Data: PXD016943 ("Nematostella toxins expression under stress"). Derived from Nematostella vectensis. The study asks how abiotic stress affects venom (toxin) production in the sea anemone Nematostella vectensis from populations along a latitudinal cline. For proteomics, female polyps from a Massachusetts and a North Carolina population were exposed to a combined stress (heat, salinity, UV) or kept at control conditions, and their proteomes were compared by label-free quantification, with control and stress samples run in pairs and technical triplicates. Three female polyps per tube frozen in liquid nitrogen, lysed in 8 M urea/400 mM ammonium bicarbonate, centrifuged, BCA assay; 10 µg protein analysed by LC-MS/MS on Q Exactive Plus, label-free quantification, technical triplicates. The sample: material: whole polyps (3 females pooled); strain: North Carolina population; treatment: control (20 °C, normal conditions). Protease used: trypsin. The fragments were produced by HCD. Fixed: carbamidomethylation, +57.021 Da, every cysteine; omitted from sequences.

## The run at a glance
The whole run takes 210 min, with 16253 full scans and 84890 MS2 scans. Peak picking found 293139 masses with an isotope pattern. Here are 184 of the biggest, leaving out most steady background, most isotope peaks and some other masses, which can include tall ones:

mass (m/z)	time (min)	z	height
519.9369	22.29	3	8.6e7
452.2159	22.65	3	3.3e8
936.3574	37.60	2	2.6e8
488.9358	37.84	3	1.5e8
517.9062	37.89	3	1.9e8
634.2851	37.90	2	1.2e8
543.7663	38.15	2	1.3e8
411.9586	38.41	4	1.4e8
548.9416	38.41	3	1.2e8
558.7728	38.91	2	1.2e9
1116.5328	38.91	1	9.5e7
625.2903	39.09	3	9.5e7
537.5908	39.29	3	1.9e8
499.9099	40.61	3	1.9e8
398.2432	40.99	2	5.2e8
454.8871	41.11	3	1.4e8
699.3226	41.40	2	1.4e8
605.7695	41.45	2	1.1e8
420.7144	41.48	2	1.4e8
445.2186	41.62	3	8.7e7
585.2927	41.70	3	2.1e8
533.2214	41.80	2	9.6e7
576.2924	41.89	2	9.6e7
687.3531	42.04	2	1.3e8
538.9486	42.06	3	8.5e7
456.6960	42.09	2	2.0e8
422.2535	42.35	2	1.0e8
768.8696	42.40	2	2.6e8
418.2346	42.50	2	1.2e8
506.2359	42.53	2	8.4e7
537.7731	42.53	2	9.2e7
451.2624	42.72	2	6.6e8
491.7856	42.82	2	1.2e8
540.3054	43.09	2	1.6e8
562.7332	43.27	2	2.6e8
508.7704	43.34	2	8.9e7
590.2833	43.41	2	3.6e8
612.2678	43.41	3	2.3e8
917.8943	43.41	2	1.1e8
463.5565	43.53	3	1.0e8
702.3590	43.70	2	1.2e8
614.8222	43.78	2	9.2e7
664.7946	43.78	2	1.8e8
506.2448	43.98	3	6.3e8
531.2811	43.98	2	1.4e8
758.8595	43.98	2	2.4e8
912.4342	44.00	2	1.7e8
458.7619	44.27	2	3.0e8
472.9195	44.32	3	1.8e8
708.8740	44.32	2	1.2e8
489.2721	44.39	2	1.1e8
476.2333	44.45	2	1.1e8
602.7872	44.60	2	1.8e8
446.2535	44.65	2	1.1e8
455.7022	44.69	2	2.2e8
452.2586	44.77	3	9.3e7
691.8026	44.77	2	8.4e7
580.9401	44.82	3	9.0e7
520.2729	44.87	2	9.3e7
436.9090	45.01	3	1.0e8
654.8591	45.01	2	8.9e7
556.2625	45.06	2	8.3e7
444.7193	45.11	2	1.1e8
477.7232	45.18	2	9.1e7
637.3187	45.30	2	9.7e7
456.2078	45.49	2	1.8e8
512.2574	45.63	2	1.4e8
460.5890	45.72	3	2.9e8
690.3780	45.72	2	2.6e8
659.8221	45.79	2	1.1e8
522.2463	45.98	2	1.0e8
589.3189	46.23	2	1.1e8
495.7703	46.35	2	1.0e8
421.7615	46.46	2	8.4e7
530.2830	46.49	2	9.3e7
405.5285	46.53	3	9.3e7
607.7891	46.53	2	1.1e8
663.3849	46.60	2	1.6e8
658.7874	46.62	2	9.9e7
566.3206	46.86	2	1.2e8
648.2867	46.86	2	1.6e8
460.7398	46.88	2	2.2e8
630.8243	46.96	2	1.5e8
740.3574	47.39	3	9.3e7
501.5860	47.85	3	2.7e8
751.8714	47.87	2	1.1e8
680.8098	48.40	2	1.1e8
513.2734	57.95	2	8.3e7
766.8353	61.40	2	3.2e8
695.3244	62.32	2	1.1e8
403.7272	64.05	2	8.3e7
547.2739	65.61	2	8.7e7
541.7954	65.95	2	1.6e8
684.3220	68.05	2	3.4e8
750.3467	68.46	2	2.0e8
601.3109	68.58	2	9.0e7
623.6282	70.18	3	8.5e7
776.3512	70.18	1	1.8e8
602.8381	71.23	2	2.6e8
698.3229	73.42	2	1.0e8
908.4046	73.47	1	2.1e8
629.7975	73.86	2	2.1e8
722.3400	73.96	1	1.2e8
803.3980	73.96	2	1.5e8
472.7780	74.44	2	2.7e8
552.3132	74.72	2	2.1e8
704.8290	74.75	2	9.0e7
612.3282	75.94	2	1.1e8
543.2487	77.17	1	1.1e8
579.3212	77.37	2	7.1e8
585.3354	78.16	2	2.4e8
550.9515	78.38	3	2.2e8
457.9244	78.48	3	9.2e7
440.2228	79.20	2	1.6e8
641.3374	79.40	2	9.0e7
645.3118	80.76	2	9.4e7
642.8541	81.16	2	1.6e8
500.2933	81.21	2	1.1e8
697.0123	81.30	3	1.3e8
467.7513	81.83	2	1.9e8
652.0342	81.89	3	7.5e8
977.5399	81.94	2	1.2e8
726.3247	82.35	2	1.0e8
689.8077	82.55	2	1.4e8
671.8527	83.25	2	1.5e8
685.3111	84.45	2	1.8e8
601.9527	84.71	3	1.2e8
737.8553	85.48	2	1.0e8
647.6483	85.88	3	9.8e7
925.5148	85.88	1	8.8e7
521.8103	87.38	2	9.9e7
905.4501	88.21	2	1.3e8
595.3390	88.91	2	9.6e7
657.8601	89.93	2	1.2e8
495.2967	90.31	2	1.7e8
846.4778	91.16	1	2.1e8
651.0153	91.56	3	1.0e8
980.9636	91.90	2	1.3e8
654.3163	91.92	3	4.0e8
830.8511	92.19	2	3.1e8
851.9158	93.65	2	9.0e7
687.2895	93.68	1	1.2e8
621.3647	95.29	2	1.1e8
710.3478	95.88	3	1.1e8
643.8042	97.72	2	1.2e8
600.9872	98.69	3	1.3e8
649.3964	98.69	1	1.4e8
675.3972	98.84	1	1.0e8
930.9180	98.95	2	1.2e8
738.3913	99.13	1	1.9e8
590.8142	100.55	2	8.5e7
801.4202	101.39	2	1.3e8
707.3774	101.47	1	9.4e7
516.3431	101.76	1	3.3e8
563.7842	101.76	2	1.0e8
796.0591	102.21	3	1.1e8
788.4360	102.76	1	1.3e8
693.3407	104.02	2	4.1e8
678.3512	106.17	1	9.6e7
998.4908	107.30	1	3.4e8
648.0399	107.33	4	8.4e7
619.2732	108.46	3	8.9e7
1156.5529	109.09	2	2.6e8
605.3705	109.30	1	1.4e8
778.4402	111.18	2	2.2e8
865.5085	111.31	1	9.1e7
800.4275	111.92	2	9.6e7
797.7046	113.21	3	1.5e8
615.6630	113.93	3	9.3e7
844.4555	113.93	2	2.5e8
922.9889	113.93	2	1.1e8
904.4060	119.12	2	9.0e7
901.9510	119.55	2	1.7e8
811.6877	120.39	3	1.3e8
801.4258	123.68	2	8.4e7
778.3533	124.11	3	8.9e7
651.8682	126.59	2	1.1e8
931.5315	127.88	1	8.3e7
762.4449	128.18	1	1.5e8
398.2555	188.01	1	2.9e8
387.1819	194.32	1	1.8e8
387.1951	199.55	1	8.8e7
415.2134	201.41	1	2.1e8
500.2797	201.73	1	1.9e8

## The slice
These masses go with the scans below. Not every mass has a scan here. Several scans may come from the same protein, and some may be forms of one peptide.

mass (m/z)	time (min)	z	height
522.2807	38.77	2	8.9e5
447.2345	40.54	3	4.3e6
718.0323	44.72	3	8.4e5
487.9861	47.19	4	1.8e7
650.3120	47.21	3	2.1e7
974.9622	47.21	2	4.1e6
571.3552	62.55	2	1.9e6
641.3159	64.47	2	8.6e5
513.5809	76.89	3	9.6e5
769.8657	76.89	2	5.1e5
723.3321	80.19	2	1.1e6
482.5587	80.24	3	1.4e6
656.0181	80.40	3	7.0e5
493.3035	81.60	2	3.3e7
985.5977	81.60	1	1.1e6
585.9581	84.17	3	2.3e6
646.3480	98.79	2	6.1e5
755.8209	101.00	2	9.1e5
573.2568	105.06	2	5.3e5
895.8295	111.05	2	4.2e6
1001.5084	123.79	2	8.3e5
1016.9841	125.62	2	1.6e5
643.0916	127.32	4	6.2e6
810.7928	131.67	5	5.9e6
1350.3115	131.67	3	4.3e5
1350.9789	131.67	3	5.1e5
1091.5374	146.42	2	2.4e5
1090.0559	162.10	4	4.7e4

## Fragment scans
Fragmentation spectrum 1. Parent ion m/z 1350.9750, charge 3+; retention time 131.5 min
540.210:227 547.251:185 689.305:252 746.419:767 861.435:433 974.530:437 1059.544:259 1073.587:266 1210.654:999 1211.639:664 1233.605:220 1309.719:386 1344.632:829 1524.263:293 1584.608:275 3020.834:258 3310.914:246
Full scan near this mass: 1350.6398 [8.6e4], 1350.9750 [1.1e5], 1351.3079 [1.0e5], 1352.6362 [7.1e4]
Candidates, best first:
  HSEDAFEWYVN(deam)NMHHEEDELILVHVLDSAAIQTR at M+2 - 30%
  HSEDAFEWYVNN(deam)MHHEEDELILVHVLDSAAIQTR at M+2 - 30%
Protein: UspA domain-containing protein (NEMVEDRAFT_v1g236573, A7RRQ2), if the peptide is right
Peak identities (top candidate): 746.419 (y(7)) | 861.435 (y(8)) | 974.530 (y(9)) | 1073.587 (y(10)) | 1210.654 (y(11)) | 1309.719 (y(12)) | 1524.263 (y(26) 2+) | 540.210 (b(5)) | 1344.632 (precursor-NH3 3+)

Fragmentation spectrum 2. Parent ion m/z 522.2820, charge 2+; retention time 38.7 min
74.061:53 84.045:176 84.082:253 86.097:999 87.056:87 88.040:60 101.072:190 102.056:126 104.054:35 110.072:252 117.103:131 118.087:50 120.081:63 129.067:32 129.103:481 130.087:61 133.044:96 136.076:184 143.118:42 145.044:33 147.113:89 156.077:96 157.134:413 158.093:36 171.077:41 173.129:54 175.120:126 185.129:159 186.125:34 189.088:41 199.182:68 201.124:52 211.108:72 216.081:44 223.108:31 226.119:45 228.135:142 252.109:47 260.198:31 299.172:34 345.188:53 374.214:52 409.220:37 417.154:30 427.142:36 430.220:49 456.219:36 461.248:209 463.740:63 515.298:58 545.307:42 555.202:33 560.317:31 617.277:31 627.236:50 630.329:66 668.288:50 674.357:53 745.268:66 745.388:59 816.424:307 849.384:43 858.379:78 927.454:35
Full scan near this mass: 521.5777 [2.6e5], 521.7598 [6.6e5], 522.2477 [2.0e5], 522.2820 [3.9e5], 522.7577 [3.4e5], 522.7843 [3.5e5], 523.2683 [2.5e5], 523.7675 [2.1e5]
Candidates, best first:
  VQAAELQER - 99%
Protein: MICOS complex subunit MIC60 (NEMVEDRAFT_v1g50774, A7SYX7)
Peak identities: 175.120 (y(1)) | 545.307 (y(4)) | 745.388 (y(6)) | 816.424 (y(7)) | 228.135 (b(2)) | 299.172 (b(3)) | 158.093 (y(1)-NH3) | 927.454 (y(8)-NH3) | 463.740 (y(8)-H2O 2+) | 211.108 (b(2)-NH3) | 84.045 (immonium E-H2O) | 86.097 (immonium L/I) | 101.072 (immonium Q) | 102.056 (immonium E)

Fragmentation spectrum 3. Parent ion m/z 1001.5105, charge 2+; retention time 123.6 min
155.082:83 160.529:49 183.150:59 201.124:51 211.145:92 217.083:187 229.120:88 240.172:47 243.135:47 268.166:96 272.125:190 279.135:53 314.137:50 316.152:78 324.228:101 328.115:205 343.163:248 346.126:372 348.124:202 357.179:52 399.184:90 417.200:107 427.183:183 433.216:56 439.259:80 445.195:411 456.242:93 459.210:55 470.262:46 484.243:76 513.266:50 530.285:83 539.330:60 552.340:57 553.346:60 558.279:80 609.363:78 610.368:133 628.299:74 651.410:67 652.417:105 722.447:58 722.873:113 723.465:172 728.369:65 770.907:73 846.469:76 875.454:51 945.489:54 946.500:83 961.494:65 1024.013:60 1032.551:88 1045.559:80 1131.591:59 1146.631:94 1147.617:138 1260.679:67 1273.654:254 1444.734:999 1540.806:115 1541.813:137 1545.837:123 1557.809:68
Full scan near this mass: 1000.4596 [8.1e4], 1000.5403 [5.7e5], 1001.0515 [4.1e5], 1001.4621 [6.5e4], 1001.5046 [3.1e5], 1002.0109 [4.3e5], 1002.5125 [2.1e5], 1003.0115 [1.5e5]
Candidates, best first:
  ESEVIPSEVADTLNTLER - 90%
Protein: Uncharacterized protein (NEMVEDRAFT_v1g221287, A7T2A4)
Peak identities: 846.469 (y(7)) | 961.494 (y(8)) | 1131.591 (y(10)) | 1444.734 (y(13)) | 722.873 (y(13) 2+) | 1557.809 (y(14)) | 217.083 (b(2)) | 346.126 (b(3)) | 445.195 (b(4)) | 558.279 (b(5)) | 1540.806 (y(14)-NH3) | 770.907 (y(14)-NH3 2+) | 328.115 (b(3)-H2O) | 427.183 (b(4)-H2O) | 417.200 (a(4)) | 530.285 (a(5)) | 183.150 (internal IP-CO) | 201.124 (internal EV-CO) | 211.145 (internal IP) | 229.120 (internal EV) | 243.135 (internal LE) | 314.137 (internal PSE) | 316.152 (internal SEV) | 439.259 (internal EVIP) | 484.243 (internal PSEVA) | 1541.813 (y(14)-NH3 isotope)

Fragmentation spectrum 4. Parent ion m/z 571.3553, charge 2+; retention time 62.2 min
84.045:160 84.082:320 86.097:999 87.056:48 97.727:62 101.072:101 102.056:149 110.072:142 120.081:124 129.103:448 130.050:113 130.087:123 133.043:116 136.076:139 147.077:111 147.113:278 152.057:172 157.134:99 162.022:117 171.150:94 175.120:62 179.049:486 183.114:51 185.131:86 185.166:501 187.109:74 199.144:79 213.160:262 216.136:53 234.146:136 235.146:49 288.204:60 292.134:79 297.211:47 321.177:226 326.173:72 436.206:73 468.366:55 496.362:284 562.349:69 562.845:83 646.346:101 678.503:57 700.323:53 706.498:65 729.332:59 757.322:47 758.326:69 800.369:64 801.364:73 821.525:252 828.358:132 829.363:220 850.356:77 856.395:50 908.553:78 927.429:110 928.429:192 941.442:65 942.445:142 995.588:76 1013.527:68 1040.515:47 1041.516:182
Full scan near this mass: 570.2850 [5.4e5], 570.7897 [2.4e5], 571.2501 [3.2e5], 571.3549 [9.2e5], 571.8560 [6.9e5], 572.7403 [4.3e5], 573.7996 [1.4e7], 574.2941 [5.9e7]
Candidates, best first:
  RILLPIDSSK - 99%
Protein: UspA domain-containing protein (NEMVEDRAFT_v1g236573, A7RRQ2)
Peak identities: 147.113 (y(1)) | 234.146 (y(2)) | 321.177 (y(3)) | 436.206 (y(4)) | 646.346 (y(6)) | 496.362 (b(4)) | 297.211 (b(5) 2+) | 706.498 (b(6)) | 821.525 (b(7)) | 908.553 (b(8)) | 995.588 (b(9)) | 129.103 (y(1)-H2O) | 130.087 (y(1)-NH3) | 216.136 (y(2)-H2O) | 288.204 (b(5)-H2O 2+) | 468.366 (a(4)) | 678.503 (a(6)) | 562.349 (precursor-H2O 2+) | 326.173 (internal PID) | 84.082 (immonium K-NH3) | 86.097 (immonium L/I)

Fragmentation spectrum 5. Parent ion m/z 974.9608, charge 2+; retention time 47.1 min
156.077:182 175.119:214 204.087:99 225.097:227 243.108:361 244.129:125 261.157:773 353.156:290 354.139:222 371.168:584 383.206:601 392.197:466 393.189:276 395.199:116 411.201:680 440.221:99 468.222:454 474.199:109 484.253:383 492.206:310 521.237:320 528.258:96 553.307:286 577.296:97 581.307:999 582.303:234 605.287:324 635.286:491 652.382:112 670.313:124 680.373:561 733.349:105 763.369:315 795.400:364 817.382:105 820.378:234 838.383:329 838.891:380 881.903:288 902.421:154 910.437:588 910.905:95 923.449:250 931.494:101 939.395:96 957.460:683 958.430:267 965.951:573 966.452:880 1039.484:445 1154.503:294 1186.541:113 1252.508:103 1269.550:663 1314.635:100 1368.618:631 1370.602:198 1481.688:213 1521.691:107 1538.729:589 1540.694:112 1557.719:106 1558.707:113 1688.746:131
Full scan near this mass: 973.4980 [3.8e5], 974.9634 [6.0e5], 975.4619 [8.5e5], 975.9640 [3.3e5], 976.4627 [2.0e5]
Candidates, best first:
  VSSHGLVDDEFKNEMNK - 99%
Protein: UspA domain-containing protein (NEMVEDRAFT_v1g236573, A7RRQ2)
Peak identities: 261.157 (y(2)) | 392.197 (y(3)) | 521.237 (y(4)) | 635.286 (y(5)) | 763.369 (y(6)) | 1154.503 (y(9)) | 1269.550 (y(10)) | 1368.618 (y(11)) | 1481.688 (y(12)) | 1538.729 (y(13)) | 838.383 (y(14) 2+) | 881.903 (y(15) 2+) | 411.201 (b(4)) | 468.222 (b(5)) | 581.307 (b(6)) | 680.373 (b(7)) | 795.400 (b(8)) | 910.437 (b(9)) | 1039.484 (b(10)) | 1186.541 (b(11)) | 1314.635 (b(12)) | 1557.719 (b(14)) | 1688.746 (b(15)) | 244.129 (y(2)-NH3) | 1252.508 (y(10)-NH3) | 1521.691 (y(13)-NH3) | 393.189 (b(4)-H2O) | 1540.694 (b(14)-NH3) | 383.206 (a(4)) | 553.307 (a(6)) | 652.382 (a(7)) | 965.951 (precursor-H2O 2+) | 966.452 (precursor-NH3 2+) | 225.097 (internal SH) | 838.891 (y(14) 2+ isotope)

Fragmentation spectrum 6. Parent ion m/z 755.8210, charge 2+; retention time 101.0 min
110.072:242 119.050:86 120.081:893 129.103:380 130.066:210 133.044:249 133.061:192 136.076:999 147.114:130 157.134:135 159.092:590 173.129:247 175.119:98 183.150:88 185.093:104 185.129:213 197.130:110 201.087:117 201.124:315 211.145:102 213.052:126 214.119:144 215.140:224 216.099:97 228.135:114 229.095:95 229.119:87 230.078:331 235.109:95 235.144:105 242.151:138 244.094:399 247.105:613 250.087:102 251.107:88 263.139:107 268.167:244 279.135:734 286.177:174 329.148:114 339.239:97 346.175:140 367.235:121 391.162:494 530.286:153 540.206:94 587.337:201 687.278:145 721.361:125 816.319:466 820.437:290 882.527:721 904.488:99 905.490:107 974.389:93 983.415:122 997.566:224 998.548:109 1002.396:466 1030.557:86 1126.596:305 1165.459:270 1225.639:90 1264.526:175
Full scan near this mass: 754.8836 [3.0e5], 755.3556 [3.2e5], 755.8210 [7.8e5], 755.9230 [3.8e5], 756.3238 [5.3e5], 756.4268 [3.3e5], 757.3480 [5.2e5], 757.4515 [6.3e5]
Candidates, best first:
  HSEDAFEWYVNN - 99%
Protein: UspA domain-containing protein (NEMVEDRAFT_v1g236573, A7RRQ2)
Peak identities: 133.061 (y(1)) | 247.105 (y(2)) | 346.175 (y(3)) | 540.206 (b(5)) | 687.278 (b(6)) | 816.319 (b(7)) | 1002.396 (b(8)) | 1165.459 (b(9)) | 1264.526 (b(10)) | 229.095 (y(2)-H2O) | 230.078 (y(2)-NH3) | 329.148 (y(3)-NH3) | 110.072 (immonium H) | 120.081 (immonium F) | 136.076 (immonium Y) | 159.092 (immonium W)

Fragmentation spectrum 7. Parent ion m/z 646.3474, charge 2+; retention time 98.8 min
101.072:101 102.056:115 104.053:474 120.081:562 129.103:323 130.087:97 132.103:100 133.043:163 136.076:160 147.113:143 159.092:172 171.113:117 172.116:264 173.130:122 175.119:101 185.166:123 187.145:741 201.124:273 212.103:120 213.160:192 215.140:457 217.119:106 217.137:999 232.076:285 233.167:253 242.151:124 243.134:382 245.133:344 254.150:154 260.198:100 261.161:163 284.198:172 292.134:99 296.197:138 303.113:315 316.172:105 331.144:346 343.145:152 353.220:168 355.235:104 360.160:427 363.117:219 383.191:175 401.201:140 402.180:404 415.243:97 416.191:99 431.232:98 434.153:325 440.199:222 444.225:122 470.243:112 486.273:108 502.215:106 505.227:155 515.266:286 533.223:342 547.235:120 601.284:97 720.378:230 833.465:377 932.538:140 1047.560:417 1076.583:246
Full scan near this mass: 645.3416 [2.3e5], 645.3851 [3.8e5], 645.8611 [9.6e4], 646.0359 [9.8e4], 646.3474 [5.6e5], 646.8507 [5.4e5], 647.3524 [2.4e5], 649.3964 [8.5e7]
Candidates, best first:
  MLDVLETTEIK - 99%
Protein: Uncharacterized protein (NEMVEDRAFT_v1g221287, A7T2A4)
Peak identities: 147.113 (y(1)) | 260.198 (y(2)) | 720.378 (y(6)) | 833.465 (y(7)) | 932.538 (y(8)) | 1047.560 (y(9)) | 245.133 (b(2)) | 360.160 (b(3)) | 129.103 (y(1)-H2O) | 130.087 (y(1)-NH3) | 217.137 (a(2)) | 102.056 (immonium E) | 104.053 (immonium M)

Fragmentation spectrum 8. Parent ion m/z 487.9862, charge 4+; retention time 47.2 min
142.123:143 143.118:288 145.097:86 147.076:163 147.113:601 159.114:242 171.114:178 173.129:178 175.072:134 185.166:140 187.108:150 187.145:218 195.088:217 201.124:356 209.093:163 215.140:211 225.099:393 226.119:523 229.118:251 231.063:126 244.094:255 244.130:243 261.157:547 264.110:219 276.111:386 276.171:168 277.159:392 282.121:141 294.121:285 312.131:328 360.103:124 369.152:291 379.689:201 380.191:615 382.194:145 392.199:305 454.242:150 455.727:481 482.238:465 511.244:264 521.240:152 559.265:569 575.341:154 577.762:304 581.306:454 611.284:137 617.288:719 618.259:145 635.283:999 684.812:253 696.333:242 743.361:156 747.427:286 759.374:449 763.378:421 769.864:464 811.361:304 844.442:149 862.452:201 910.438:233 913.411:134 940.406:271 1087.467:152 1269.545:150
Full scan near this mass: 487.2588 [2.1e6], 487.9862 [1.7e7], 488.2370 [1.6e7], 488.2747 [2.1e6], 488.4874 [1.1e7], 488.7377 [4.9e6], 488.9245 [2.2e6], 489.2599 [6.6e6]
Same neutral mass as scan 5, at another charge and at about the same time. The peaks in common include that scan's b(6), b(9), y(2), y(3), y(4), y(5), y(6) and y(10).
Candidates, best first:
  VSSHGLVDDEFKNEMNK - 99%
Protein: UspA domain-containing protein (NEMVEDRAFT_v1g236573, A7RRQ2)
Peak identities: 147.113 (y(1)) | 261.157 (y(2)) | 392.199 (y(3)) | 521.240 (y(4)) | 635.283 (y(5)) | 763.378 (y(6)) | 382.194 (y(6) 2+) | 455.727 (y(7) 2+) | 577.762 (y(9) 2+) | 1269.545 (y(10)) | 684.812 (y(11) 2+) | 769.864 (y(13) 2+) | 559.265 (y(14) 3+) | 617.288 (y(16) 3+) | 187.108 (b(2)) | 581.306 (b(6)) | 910.438 (b(9)) | 244.130 (y(2)-NH3) | 618.259 (y(5)-NH3) | 511.244 (y(8)-H2O 2+) | 159.114 (a(2)) | 143.118 (internal GL-CO) | 147.076 (internal SS-CO) | 171.114 (internal GL) | 175.072 (internal SS) | 195.088 (internal HG) | 225.099 (internal SH) | 231.063 (internal DD) | 244.094 (internal NE) | 264.110 (internal SHG-H2O) | 276.171 (internal FK) | 282.121 (internal SHG) | 294.121 (internal SSH-H2O) | 312.131 (internal SSH) | 360.103 (internal DDE) | 369.152 (internal SSHG)

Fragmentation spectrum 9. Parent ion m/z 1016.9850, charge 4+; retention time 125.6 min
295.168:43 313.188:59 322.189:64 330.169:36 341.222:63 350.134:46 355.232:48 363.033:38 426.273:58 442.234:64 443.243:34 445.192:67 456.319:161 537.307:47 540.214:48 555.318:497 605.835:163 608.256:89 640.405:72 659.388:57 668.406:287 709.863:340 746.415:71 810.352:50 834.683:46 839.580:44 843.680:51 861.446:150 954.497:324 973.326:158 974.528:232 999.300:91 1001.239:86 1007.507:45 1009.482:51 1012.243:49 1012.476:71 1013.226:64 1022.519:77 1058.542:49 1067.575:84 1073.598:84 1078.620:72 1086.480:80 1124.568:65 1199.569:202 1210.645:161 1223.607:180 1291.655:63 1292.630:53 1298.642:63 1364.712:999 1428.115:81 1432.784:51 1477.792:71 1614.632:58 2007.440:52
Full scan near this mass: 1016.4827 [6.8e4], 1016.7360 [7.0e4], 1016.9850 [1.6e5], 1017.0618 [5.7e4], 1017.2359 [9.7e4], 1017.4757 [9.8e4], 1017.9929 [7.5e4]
Candidates, best first:
  HSEDAFEWYVNNM(ox)HHEEDELILVHVLDSAAIQTR at M+1 - 40%
  HSEDAFEWYVN(deam)NM(ox)HHEEDELILVHVLDSAAIQTR - 10%
  HSEDAFEWYVNN(deam)M(ox)HHEEDELILVHVLDSAAIQTR - 10%
Either deamidation, or the instrument picked a heavier isotope.
Protein: UspA domain-containing protein (NEMVEDRAFT_v1g236573, A7RRQ2), if the peptide is right
Peak identities (top candidate): 659.388 (y(6)) | 746.415 (y(7)) | 861.446 (y(8)) | 974.528 (y(9)) | 1073.598 (y(10)) | 537.307 (y(10) 2+) | 1210.645 (y(11)) | 605.835 (y(11) 2+) | 540.214 (b(5)) | 843.680 (b(20) 3+) | 1067.575 (y(19)-NH3 2+) | 1012.243 (precursor-H2O 4+) | 1012.476 (precursor-NH3 4+)

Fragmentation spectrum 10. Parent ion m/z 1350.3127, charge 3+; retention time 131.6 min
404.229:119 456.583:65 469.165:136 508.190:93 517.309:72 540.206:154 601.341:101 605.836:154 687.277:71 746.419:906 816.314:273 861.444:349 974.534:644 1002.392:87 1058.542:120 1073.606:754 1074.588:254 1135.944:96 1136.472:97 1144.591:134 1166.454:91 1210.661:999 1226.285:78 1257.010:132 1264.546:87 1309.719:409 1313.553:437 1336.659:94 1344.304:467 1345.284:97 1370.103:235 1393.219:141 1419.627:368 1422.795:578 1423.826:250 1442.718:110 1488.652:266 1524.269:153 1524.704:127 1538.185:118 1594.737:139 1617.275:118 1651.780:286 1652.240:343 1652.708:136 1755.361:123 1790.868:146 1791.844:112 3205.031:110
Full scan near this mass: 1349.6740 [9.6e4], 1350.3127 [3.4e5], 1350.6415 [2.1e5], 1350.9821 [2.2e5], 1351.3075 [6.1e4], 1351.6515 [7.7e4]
Candidates, best first:
  HSEDAFEWYVNN(deam)MHHEEDELILVHVLDSAAIQTR - 25%
  HSEDAFEWYVN(deam)NMHHEEDELILVHVLDSAAIQTR - 20%
  HSEDAFEWYVNNMHHEEDELILVHVLDSAAIQTR at M+1 - 15%
Protein: UspA domain-containing protein (NEMVEDRAFT_v1g236573, A7RRQ2), if the peptide is right
Peak identities (top candidate): 404.229 (y(3)) | 517.309 (y(4)) | 746.419 (y(7)) | 861.444 (y(8)) | 974.534 (y(9)) | 1073.606 (y(10)) | 1210.661 (y(11)) | 605.836 (y(11) 2+) | 1309.719 (y(12)) | 1422.795 (y(13)) | 1144.591 (y(20) 2+) | 1442.718 (y(25) 2+) | 1524.269 (y(26) 2+) | 1617.275 (y(27) 2+) | 1755.361 (y(29) 2+) | 1790.868 (y(30) 2+) | 469.165 (b(4)) | 540.206 (b(5)) | 687.277 (b(6)) | 816.314 (b(7)) | 1002.392 (b(8)) | 1264.546 (b(10)) | 1488.652 (b(24) 2+) | 1538.185 (b(25) 2+) | 1594.737 (b(26) 2+) | 1652.240 (b(27) 2+) | 1344.304 (precursor-H2O 3+)

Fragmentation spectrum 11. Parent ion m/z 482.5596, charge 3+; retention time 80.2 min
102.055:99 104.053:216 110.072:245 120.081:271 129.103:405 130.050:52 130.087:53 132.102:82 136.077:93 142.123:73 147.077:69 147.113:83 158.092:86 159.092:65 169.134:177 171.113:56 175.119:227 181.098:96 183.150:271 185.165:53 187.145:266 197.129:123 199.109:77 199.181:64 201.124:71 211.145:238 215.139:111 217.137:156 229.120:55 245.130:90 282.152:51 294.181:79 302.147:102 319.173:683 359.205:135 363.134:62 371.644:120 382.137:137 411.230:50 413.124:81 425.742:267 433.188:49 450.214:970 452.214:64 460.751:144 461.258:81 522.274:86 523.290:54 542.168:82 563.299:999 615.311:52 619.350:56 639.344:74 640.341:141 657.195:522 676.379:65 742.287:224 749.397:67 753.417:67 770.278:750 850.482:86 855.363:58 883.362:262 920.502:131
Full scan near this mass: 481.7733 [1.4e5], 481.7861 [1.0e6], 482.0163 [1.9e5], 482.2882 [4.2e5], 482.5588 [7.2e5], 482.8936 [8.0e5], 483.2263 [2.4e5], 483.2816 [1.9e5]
Candidates, best first:
  DEHCDLILMGSR - 99%
Protein: UspA domain-containing protein (NEMVEDRAFT_v1g236573, A7RRQ2)
Peak identities: 175.119 (y(1)) | 319.173 (y(3)) | 450.214 (y(4)) | 563.299 (y(5)) | 282.152 (y(5) 2+) | 676.379 (y(6)) | 382.137 (b(3)) | 542.168 (b(4)) | 657.195 (b(5)) | 770.278 (b(6)) | 883.362 (b(7)) | 158.092 (y(1)-NH3) | 302.147 (y(3)-NH3) | 433.188 (y(4)-NH3) | 742.287 (a(6)) | 201.124 (internal DL-CO) | 217.137 (internal LM-CO) | 229.120 (internal DL) | 245.130 (internal LM) | 413.124 (internal HCD) | 102.055 (immonium E) | 104.053 (immonium M) | 110.072 (immonium H)

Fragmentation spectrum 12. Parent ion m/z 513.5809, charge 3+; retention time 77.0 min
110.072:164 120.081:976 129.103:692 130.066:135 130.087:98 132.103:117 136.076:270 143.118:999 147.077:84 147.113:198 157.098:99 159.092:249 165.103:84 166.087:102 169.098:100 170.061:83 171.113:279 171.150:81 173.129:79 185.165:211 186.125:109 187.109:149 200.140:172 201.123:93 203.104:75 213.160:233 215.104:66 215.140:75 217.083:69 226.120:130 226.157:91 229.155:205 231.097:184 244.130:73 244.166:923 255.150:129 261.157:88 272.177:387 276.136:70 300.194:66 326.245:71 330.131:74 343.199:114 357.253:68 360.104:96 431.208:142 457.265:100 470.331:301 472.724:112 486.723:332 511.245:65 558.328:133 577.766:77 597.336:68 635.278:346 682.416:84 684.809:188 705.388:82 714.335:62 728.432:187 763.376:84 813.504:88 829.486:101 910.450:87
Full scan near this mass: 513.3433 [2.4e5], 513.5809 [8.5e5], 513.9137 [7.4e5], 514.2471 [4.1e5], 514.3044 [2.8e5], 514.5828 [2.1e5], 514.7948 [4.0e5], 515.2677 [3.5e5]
Against scan 5, the neutral mass is about 410.19 Da lighter. Shared peaks include scan 5's y(2), y(5) and y(6).
Candidates, best first:
  GLVDDEFKNEMNK - 99%
Protein: UspA domain-containing protein (NEMVEDRAFT_v1g236573, A7RRQ2)
Peak identities: 147.113 (y(1)) | 261.157 (y(2)) | 635.278 (y(5)) | 763.376 (y(6)) | 910.450 (y(7)) | 577.766 (y(9) 2+) | 684.809 (y(11) 2+) | 171.113 (b(2)) | 129.103 (y(1)-H2O) | 130.087 (y(1)-NH3) | 244.130 (y(2)-NH3) | 511.245 (y(8)-H2O 2+) | 143.118 (a(2)) | 330.131 (internal VDD) | 360.104 (internal DDE) | 120.081 (immonium F)

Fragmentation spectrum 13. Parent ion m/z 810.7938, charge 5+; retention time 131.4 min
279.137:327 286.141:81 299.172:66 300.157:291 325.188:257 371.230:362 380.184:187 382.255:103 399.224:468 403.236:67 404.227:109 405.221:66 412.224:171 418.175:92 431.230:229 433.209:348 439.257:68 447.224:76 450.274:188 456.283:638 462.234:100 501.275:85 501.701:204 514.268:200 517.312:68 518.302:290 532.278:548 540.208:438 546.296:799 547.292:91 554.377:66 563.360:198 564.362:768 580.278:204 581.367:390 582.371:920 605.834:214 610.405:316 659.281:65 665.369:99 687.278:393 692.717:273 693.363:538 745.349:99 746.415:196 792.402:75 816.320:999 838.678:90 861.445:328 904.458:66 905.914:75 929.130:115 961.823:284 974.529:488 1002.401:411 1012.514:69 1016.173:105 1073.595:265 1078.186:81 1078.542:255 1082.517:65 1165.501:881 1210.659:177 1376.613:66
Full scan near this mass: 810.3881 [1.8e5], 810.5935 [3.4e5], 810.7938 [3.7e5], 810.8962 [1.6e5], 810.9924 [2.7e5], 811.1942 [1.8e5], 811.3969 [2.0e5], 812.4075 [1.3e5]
Candidates, best first:
  HSEDAFEWYVNNMHHEEDELILVHVLDSAAIQTR at M+2 - 85%
Protein: UspA domain-containing protein (NEMVEDRAFT_v1g236573, A7RRQ2)
Peak identities: 404.227 (y(3)) | 517.312 (y(4)) | 746.415 (y(7)) | 861.445 (y(8)) | 431.230 (y(8) 2+) | 974.529 (y(9)) | 1073.595 (y(10)) | 1210.659 (y(11)) | 605.834 (y(11) 2+) | 961.823 (y(25) 3+) | 1016.173 (y(26) 3+) | 540.208 (b(5)) | 687.278 (b(6)) | 816.320 (b(7)) | 1002.401 (b(8)) | 501.701 (b(8) 2+) | 659.281 (a(6))

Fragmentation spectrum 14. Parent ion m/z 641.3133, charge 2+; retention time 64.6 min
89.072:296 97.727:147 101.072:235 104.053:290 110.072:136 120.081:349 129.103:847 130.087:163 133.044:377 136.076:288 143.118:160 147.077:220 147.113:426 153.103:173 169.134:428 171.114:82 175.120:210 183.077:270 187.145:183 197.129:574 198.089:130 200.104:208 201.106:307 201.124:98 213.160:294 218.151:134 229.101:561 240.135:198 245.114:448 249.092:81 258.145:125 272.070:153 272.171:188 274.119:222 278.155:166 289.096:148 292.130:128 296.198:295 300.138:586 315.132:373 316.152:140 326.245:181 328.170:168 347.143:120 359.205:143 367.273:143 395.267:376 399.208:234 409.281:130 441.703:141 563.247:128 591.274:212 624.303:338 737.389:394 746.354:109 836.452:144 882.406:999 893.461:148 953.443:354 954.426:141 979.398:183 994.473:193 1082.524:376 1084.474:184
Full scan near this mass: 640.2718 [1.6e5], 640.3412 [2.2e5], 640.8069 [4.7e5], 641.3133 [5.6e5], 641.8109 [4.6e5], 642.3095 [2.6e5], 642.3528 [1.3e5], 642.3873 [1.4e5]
Candidates, best first:
  AQDMVLGEYQK - 99%
Protein: MICOS complex subunit MIC60 (NEMVEDRAFT_v1g50774, A7SYX7)
Peak identities: 147.113 (y(1)) | 624.303 (y(5)) | 737.389 (y(6)) | 836.452 (y(7)) | 1082.524 (y(9)) | 200.104 (b(2)) | 315.132 (b(3)) | 129.103 (y(1)-H2O) | 130.087 (y(1)-NH3) | 258.145 (y(2)-NH3) | 183.077 (b(2)-NH3) | 101.072 (immonium Q) | 104.053 (immonium M) | 136.076 (immonium Y)

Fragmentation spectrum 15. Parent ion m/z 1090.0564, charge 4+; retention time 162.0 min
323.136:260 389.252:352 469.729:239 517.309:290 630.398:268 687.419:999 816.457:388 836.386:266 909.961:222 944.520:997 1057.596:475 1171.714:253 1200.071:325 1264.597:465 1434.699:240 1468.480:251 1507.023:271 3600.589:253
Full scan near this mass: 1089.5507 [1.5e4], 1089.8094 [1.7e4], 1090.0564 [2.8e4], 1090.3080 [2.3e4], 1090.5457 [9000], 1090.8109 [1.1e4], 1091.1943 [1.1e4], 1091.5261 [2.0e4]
Candidates, best first:
  EDVTLSKPIDTGLTDHEVESMVEQTAMEVLIQEGLQTLR at M+2 - 60%
Protein: MICOS complex subunit MIC60 (NEMVEDRAFT_v1g50774, A7SYX7), if the peptide is right
Peak identities: 389.252 (y(3)) | 517.309 (y(4)) | 630.398 (y(5)) | 687.419 (y(6)) | 816.457 (y(7)) | 944.520 (y(8)) | 1057.596 (y(9)) | 1434.699 (y(25)-NH3 2+)

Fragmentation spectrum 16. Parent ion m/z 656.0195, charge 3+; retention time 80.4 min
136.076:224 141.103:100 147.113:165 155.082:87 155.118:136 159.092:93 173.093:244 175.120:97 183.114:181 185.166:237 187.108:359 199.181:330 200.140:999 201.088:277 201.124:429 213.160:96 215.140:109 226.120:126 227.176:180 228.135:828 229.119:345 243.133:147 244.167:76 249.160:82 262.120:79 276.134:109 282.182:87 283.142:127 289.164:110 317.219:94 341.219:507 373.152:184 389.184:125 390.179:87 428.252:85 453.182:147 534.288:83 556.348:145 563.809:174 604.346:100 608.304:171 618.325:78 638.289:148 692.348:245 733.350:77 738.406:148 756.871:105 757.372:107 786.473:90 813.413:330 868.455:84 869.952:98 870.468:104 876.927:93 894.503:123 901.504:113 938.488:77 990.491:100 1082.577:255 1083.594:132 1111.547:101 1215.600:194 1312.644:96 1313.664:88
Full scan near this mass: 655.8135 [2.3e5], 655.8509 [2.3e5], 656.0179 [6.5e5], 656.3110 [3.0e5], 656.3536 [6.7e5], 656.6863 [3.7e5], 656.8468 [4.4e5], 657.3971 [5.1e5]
Candidates, best first:
  NLILEAPPGAEKDSLENR - 99%
Protein: Uncharacterized protein (NEMVEDRAFT_v1g221287, A7T2A4)
Peak identities: 175.120 (y(1)) | 289.164 (y(2)) | 618.325 (y(5)) | 733.350 (y(6)) | 990.491 (y(8)) | 1215.600 (y(11)) | 608.304 (y(11) 2+) | 1312.644 (y(12)) | 692.348 (y(13) 2+) | 756.871 (y(14) 2+) | 813.413 (y(15) 2+) | 869.952 (y(16) 2+) | 228.135 (b(2)) | 341.219 (b(3)) | 200.140 (a(2)) | 226.120 (internal PGA) | 757.372 (y(14) 2+ isotope)

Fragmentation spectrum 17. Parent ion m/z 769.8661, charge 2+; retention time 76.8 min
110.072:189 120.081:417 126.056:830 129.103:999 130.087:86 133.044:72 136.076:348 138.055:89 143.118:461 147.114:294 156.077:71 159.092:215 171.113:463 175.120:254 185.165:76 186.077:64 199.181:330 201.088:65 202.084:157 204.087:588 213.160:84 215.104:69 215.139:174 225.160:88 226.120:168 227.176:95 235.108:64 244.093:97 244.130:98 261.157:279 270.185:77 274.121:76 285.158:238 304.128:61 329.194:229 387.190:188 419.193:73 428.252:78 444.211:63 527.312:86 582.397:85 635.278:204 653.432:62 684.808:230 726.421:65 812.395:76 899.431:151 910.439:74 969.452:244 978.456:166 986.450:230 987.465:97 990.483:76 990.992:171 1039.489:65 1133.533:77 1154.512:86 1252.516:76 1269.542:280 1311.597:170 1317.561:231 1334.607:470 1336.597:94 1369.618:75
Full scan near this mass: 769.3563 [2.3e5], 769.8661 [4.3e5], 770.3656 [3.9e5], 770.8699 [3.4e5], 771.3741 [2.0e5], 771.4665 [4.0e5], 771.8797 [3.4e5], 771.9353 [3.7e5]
The same neutral mass as scan 12, in a different charge state and at about the same time. Recurring here: that scan's b(2), y(1), y(2), y(5), y(7) and y(11) 2+.
Candidates, best first:
  GLVDDEFKNEMNK - 99%
Protein: UspA domain-containing protein (NEMVEDRAFT_v1g236573, A7RRQ2)
Peak identities: 147.114 (y(1)) | 261.157 (y(2)) | 635.278 (y(5)) | 910.439 (y(7)) | 1039.489 (y(8)) | 1154.512 (y(9)) | 1269.542 (y(10)) | 684.808 (y(11) 2+) | 171.113 (b(2)) | 270.185 (b(3)) | 129.103 (y(1)-H2O) | 130.087 (y(1)-NH3) | 244.130 (y(2)-NH3) | 1252.516 (y(10)-NH3) | 444.211 (b(8)-NH3 2+) | 143.118 (a(2)) | 120.081 (immonium F)

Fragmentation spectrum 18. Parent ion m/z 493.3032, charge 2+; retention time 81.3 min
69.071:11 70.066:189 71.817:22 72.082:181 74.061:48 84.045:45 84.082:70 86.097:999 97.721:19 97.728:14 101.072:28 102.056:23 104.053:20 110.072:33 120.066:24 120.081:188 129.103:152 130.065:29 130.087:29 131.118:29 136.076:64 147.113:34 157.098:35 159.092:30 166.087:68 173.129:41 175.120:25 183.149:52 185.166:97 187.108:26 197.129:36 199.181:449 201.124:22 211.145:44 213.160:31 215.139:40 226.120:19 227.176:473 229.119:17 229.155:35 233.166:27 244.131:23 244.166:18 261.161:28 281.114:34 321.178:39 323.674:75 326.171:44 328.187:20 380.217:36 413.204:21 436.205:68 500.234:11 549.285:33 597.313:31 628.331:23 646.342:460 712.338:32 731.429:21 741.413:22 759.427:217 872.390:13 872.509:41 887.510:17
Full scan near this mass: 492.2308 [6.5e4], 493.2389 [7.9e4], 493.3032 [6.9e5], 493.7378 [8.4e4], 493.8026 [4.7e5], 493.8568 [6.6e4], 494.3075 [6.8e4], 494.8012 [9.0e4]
Relative to scan 4, the neutral mass is about 156.10 Da lighter. Shared peaks include that scan's y(1), y(3), y(4) and y(6).
Candidates, best first:
  ILLPIDSSK - 99%
Protein: UspA domain-containing protein (NEMVEDRAFT_v1g236573, A7RRQ2)
Peak identities: 147.113 (y(1)) | 321.178 (y(3)) | 436.205 (y(4)) | 549.285 (y(5)) | 646.342 (y(6)) | 323.674 (y(6) 2+) | 759.427 (y(7)) | 380.217 (y(7) 2+) | 872.509 (y(8)) | 227.176 (b(2)) | 129.103 (y(1)-H2O) | 130.087 (y(1)-NH3) | 628.331 (y(6)-H2O) | 741.413 (y(7)-H2O) | 199.181 (a(2)) | 183.149 (internal LP-CO) | 201.124 (internal ID-CO) | 211.145 (internal LP) | 229.119 (internal ID) | 326.171 (internal PID) | 413.204 (internal PIDS) | 500.234 (internal PIDSS) | 70.066 (immonium P) | 84.082 (immonium K-NH3) | 86.097 (immonium L/I)

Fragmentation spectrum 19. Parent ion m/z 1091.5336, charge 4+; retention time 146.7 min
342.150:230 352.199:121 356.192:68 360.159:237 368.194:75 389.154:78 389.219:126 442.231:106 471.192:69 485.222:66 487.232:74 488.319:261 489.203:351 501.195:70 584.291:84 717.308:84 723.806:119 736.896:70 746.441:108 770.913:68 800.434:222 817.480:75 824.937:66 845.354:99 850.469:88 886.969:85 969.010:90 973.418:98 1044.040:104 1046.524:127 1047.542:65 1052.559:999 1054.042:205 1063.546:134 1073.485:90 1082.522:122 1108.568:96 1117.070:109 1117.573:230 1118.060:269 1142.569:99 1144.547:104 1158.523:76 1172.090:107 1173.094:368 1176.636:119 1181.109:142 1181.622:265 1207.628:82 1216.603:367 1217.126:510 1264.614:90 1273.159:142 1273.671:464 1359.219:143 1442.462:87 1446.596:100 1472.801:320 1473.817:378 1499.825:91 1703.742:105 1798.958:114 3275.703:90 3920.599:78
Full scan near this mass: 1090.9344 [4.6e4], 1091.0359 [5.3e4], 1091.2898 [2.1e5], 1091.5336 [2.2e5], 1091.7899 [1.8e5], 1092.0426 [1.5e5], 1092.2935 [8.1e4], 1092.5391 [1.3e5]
Candidates, best first:
  EVMEPMQQVMNEAEGILAQEPAYGTDIGQVKEELDKVNK at M+2 - 70%
  EVMEPMQQVMN(deam)EAEGILAQEPAYGTDIGQVKEELDKVNK at M+1 - 20%
Either deamidation, or the instrument picked a heavier isotope.
Protein: Uncharacterized protein (NEMVEDRAFT_v1g221287, A7T2A4)
Peak identities (top candidate): 488.319 (y(4)) | 1499.825 (y(13)) | 886.969 (y(16) 2+) | 1052.559 (y(19) 2+) | 1117.070 (y(20) 2+) | 1181.109 (y(21) 2+) | 1216.603 (y(22) 2+) | 1273.159 (y(23) 2+) | 360.159 (b(3)) | 489.203 (b(4)) | 717.308 (b(6)) | 845.354 (b(7)) | 973.418 (b(8)) | 1446.596 (b(12)) | 1044.040 (y(19)-NH3 2+) | 1108.568 (y(20)-NH3 2+) | 1172.090 (y(21)-H2O 2+) | 1207.628 (y(22)-H2O 2+) | 342.150 (b(3)-H2O) | 471.192 (b(4)-H2O) | 356.192 (internal QQV) | 442.231 (internal LAQE) | 487.232 (internal MQQV) | 1117.573 (y(20) 2+ isotope) | 1273.671 (y(23) 2+ isotope)

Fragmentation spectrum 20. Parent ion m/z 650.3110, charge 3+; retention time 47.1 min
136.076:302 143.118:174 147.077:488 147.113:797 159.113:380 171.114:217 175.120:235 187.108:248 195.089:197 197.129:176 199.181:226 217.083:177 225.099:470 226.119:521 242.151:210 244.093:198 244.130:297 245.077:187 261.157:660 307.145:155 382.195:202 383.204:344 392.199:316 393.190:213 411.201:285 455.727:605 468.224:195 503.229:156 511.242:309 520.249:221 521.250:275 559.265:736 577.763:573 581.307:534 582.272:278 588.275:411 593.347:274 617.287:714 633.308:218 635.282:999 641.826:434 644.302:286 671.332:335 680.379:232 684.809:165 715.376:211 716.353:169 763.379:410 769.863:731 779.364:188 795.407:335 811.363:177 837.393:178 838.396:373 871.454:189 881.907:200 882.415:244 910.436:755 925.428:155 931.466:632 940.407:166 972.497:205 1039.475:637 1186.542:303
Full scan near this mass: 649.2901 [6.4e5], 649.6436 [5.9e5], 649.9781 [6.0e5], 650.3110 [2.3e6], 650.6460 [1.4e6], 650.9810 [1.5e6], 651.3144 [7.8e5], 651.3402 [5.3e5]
Same neutral mass as scan 5, at another charge and at about the same time. Recurring here: that scan's b(10), b(11), y(2), y(3), y(5), y(6), y(14) 2+ and y(15) 2+.
Candidates, best first:
  VSSHGLVDDEFKNEMNK - 99%
Protein: UspA domain-containing protein (NEMVEDRAFT_v1g236573, A7RRQ2)
Peak identities: 147.113 (y(1)) | 261.157 (y(2)) | 392.199 (y(3)) | 635.282 (y(5)) | 763.379 (y(6)) | 382.195 (y(6) 2+) | 455.727 (y(7) 2+) | 520.249 (y(8) 2+) | 577.763 (y(9) 2+) | 684.809 (y(11) 2+) | 769.863 (y(13) 2+) | 838.396 (y(14) 2+) | 559.265 (y(14) 3+) | 881.907 (y(15) 2+) | 588.275 (y(15) 3+) | 925.428 (y(16) 2+) | 617.287 (y(16) 3+) | 187.108 (b(2)) | 411.201 (b(4)) | 468.224 (b(5)) | 581.307 (b(6)) | 680.379 (b(7)) | 795.407 (b(8)) | 910.436 (b(9)) | 1039.475 (b(10)) | 1186.542 (b(11)) | 779.364 (b(14) 2+) | 244.130 (y(2)-NH3) | 503.229 (y(4)-H2O) | 393.190 (b(4)-H2O) | 159.113 (a(2)) | 383.204 (a(4)) | 644.302 (precursor-H2O 3+) | 143.118 (internal GL-CO) | 171.114 (internal GL) | 195.089 (internal HG) | 217.083 (internal DE-CO) | 225.099 (internal SH) | 244.093 (internal NE) | 245.077 (internal DE) | 882.415 (y(15) 2+ isotope)

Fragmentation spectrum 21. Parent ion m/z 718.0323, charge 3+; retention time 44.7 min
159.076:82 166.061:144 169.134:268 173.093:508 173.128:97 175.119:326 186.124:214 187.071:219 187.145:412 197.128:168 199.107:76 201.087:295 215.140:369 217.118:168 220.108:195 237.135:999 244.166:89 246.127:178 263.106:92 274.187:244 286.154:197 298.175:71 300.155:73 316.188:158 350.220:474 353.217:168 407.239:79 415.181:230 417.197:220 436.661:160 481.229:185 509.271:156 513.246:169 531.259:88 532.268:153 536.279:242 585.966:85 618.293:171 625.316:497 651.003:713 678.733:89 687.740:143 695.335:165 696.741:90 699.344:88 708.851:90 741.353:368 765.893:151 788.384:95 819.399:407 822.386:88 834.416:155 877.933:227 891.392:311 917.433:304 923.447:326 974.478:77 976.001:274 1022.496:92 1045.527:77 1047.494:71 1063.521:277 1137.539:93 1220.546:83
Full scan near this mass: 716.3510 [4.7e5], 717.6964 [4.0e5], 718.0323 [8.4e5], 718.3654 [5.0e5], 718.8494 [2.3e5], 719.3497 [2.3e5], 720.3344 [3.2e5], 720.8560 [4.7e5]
Candidates, best first:
  AEPVSHDVSALKEQQEEVR at M+1 - 99%
Protein: Uncharacterized protein (NEMVEDRAFT_v1g221287, A7T2A4)
Peak identities: 175.119 (y(1)) | 274.187 (y(2)) | 532.268 (y(4)) | 788.384 (y(6)) | 917.433 (y(7)) | 1045.527 (y(8)) | 765.893 (y(13) 2+) | 834.416 (y(14) 2+) | 877.933 (y(15) 2+) | 976.001 (y(17) 2+) | 651.003 (y(17) 3+) | 201.087 (b(2)) | 173.093 (a(2))

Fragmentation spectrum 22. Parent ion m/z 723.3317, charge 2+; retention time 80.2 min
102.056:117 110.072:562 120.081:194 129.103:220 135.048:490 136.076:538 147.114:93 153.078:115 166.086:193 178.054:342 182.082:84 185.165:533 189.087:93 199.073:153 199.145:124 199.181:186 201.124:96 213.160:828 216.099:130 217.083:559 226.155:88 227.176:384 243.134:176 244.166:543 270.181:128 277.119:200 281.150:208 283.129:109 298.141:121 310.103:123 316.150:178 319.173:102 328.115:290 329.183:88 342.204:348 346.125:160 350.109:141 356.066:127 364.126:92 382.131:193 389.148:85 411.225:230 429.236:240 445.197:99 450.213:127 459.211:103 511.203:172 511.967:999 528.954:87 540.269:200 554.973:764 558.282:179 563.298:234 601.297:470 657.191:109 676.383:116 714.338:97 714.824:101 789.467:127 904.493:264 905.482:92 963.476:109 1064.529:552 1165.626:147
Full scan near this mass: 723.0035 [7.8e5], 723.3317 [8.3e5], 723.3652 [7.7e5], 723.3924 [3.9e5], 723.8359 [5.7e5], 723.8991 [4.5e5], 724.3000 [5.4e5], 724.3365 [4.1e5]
The same neutral mass as scan 11, in a different charge state and at about the same time. Recurring here: that scan's b(5), y(3), y(4), y(5) and y(6).
Candidates, best first:
  DEHCDLILMGSR - 99%
Protein: UspA domain-containing protein (NEMVEDRAFT_v1g236573, A7RRQ2)
Peak identities: 319.173 (y(3)) | 450.213 (y(4)) | 563.298 (y(5)) | 676.383 (y(6)) | 789.467 (y(7)) | 904.493 (y(8)) | 1064.529 (y(9)) | 601.297 (y(10) 2+) | 657.191 (b(5)) | 364.126 (b(3)-H2O) | 217.083 (a(2)) | 714.824 (precursor-NH3 2+) | 342.204 (internal DLI) | 389.148 (internal CDL) | 102.056 (immonium E) | 110.072 (immonium H)

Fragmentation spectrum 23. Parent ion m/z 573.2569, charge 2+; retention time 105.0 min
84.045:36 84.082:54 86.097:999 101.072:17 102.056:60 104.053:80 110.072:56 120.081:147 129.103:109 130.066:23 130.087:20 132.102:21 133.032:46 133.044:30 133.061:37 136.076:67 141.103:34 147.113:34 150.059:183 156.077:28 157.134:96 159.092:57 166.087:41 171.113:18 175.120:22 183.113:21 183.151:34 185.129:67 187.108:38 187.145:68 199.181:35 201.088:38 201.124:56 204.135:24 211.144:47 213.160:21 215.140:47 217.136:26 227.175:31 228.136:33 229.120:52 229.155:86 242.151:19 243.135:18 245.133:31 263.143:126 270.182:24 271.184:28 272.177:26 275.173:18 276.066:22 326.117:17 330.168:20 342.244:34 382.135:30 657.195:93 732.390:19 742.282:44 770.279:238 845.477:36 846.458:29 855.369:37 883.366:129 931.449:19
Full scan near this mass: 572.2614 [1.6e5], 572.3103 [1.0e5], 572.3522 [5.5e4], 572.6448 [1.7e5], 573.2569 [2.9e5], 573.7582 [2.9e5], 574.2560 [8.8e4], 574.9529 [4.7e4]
Relative to scan 22, the neutral mass is about 300.15 Da lighter. Recurring here: scan 22's b(5). Moved by the same mass: scan 22's y(4) to 150.059 (y(1) here), y(5) to 263.143 (y(2) here).
Candidates, best first:
  DEHCDLILM - 98%
Protein: UspA domain-containing protein (NEMVEDRAFT_v1g236573, A7RRQ2)
Peak identities: 150.059 (y(1)) | 263.143 (y(2)) | 382.135 (b(3)) | 657.195 (b(5)) | 770.279 (b(6)) | 883.366 (b(7)) | 245.133 (y(2)-H2O) | 742.282 (a(6)) | 855.369 (a(7)) | 199.181 (internal LI-CO) | 201.124 (internal DL-CO) | 227.175 (internal LI) | 229.120 (internal DL) | 276.066 (internal CD) | 84.045 (immonium E-H2O) | 86.097 (immonium L/I) | 102.056 (immonium E) | 104.053 (immonium M) | 110.072 (immonium H) | 133.044 (immonium C(cam))

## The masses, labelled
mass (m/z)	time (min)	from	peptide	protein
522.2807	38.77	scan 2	VQAAELQER	MICOS complex subunit MIC60 (A7SYX7)
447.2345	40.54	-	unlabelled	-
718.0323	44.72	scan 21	AEPVSHDVSALKEQQEEVR at M+1	Uncharacterized protein (A7T2A4)
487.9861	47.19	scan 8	VSSHGLVDDEFKNEMNK	UspA domain-containing protein (A7RRQ2)
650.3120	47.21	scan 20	VSSHGLVDDEFKNEMNK	UspA domain-containing protein (A7RRQ2)
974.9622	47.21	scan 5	VSSHGLVDDEFKNEMNK	UspA domain-containing protein (A7RRQ2)
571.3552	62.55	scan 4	RILLPIDSSK	UspA domain-containing protein (A7RRQ2)
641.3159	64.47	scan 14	AQDMVLGEYQK	MICOS complex subunit MIC60 (A7SYX7)
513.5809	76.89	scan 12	GLVDDEFKNEMNK	UspA domain-containing protein (A7RRQ2)
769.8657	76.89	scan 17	GLVDDEFKNEMNK	UspA domain-containing protein (A7RRQ2)
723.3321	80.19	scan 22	DEHCDLILMGSR	UspA domain-containing protein (A7RRQ2)
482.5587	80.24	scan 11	DEHCDLILMGSR	UspA domain-containing protein (A7RRQ2)
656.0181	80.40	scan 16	NLILEAPPGAEKDSLENR	Uncharacterized protein (A7T2A4)
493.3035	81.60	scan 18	ILLPIDSSK	UspA domain-containing protein (A7RRQ2)
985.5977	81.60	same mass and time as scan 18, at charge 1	ILLPIDSSK	UspA domain-containing protein (A7RRQ2)
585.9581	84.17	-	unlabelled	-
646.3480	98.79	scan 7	MLDVLETTEIK	Uncharacterized protein (A7T2A4)
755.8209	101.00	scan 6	HSEDAFEWYVNN	UspA domain-containing protein (A7RRQ2)
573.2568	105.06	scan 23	DEHCDLILM	UspA domain-containing protein (A7RRQ2)
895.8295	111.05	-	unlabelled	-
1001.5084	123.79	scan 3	ESEVIPSEVADTLNTLER	Uncharacterized protein (A7T2A4)
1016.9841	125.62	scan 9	HSEDAFEWYVNNM(ox)HHEEDELILVHVLDSAAIQTR at M+1 (only a guess)	UspA domain-containing protein (A7RRQ2), if the peptide is right
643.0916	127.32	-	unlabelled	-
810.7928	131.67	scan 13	HSEDAFEWYVNNMHHEEDELILVHVLDSAAIQTR at M+2	UspA domain-containing protein (A7RRQ2)
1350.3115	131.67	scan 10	HSEDAFEWYVNN(deam)MHHEEDELILVHVLDSAAIQTR (only a guess)	UspA domain-containing protein (A7RRQ2), if the peptide is right
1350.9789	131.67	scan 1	HSEDAFEWYVN(deam)NMHHEEDELILVHVLDSAAIQTR at M+2 (only a guess)	UspA domain-containing protein (A7RRQ2), if the peptide is right
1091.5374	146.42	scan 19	EVMEPMQQVMNEAEGILAQEPAYGTDIGQVKEELDKVNK at M+2 (uncertain)	Uncharacterized protein (A7T2A4)
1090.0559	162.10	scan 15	EDVTLSKPIDTGLTDHEVESMVEQTAMEVLIQEGLQTLR at M+2 (uncertain)	MICOS complex subunit MIC60 (A7SYX7), if the peptide is right

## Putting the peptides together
- Scans 2 and 14: 2 peptides of MICOS complex subunit MIC60 (NEMVEDRAFT_v1g50774, A7SYX7). These scans cover residues 153-163 and 295-303 of its 534 residues. Scan 15 may belong here too.
- Scans 3, 7, 16, 19 and 21: 5 peptides of Uncharacterized protein (NEMVEDRAFT_v1g221287, A7T2A4). These scans cover residues 35-52, 103-121, 477-526 and 760-777 of its 1233 residues.
- Scans 4, 5, 6, 8, 11, 12, 13, 17, 18, 20, 22 and 23: 8 peptides of UspA domain-containing protein (NEMVEDRAFT_v1g236573, A7RRQ2). These scans cover residues 11-71 and 113-124 of its 155 residues. Scans 1, 9 and 10 may belong here too.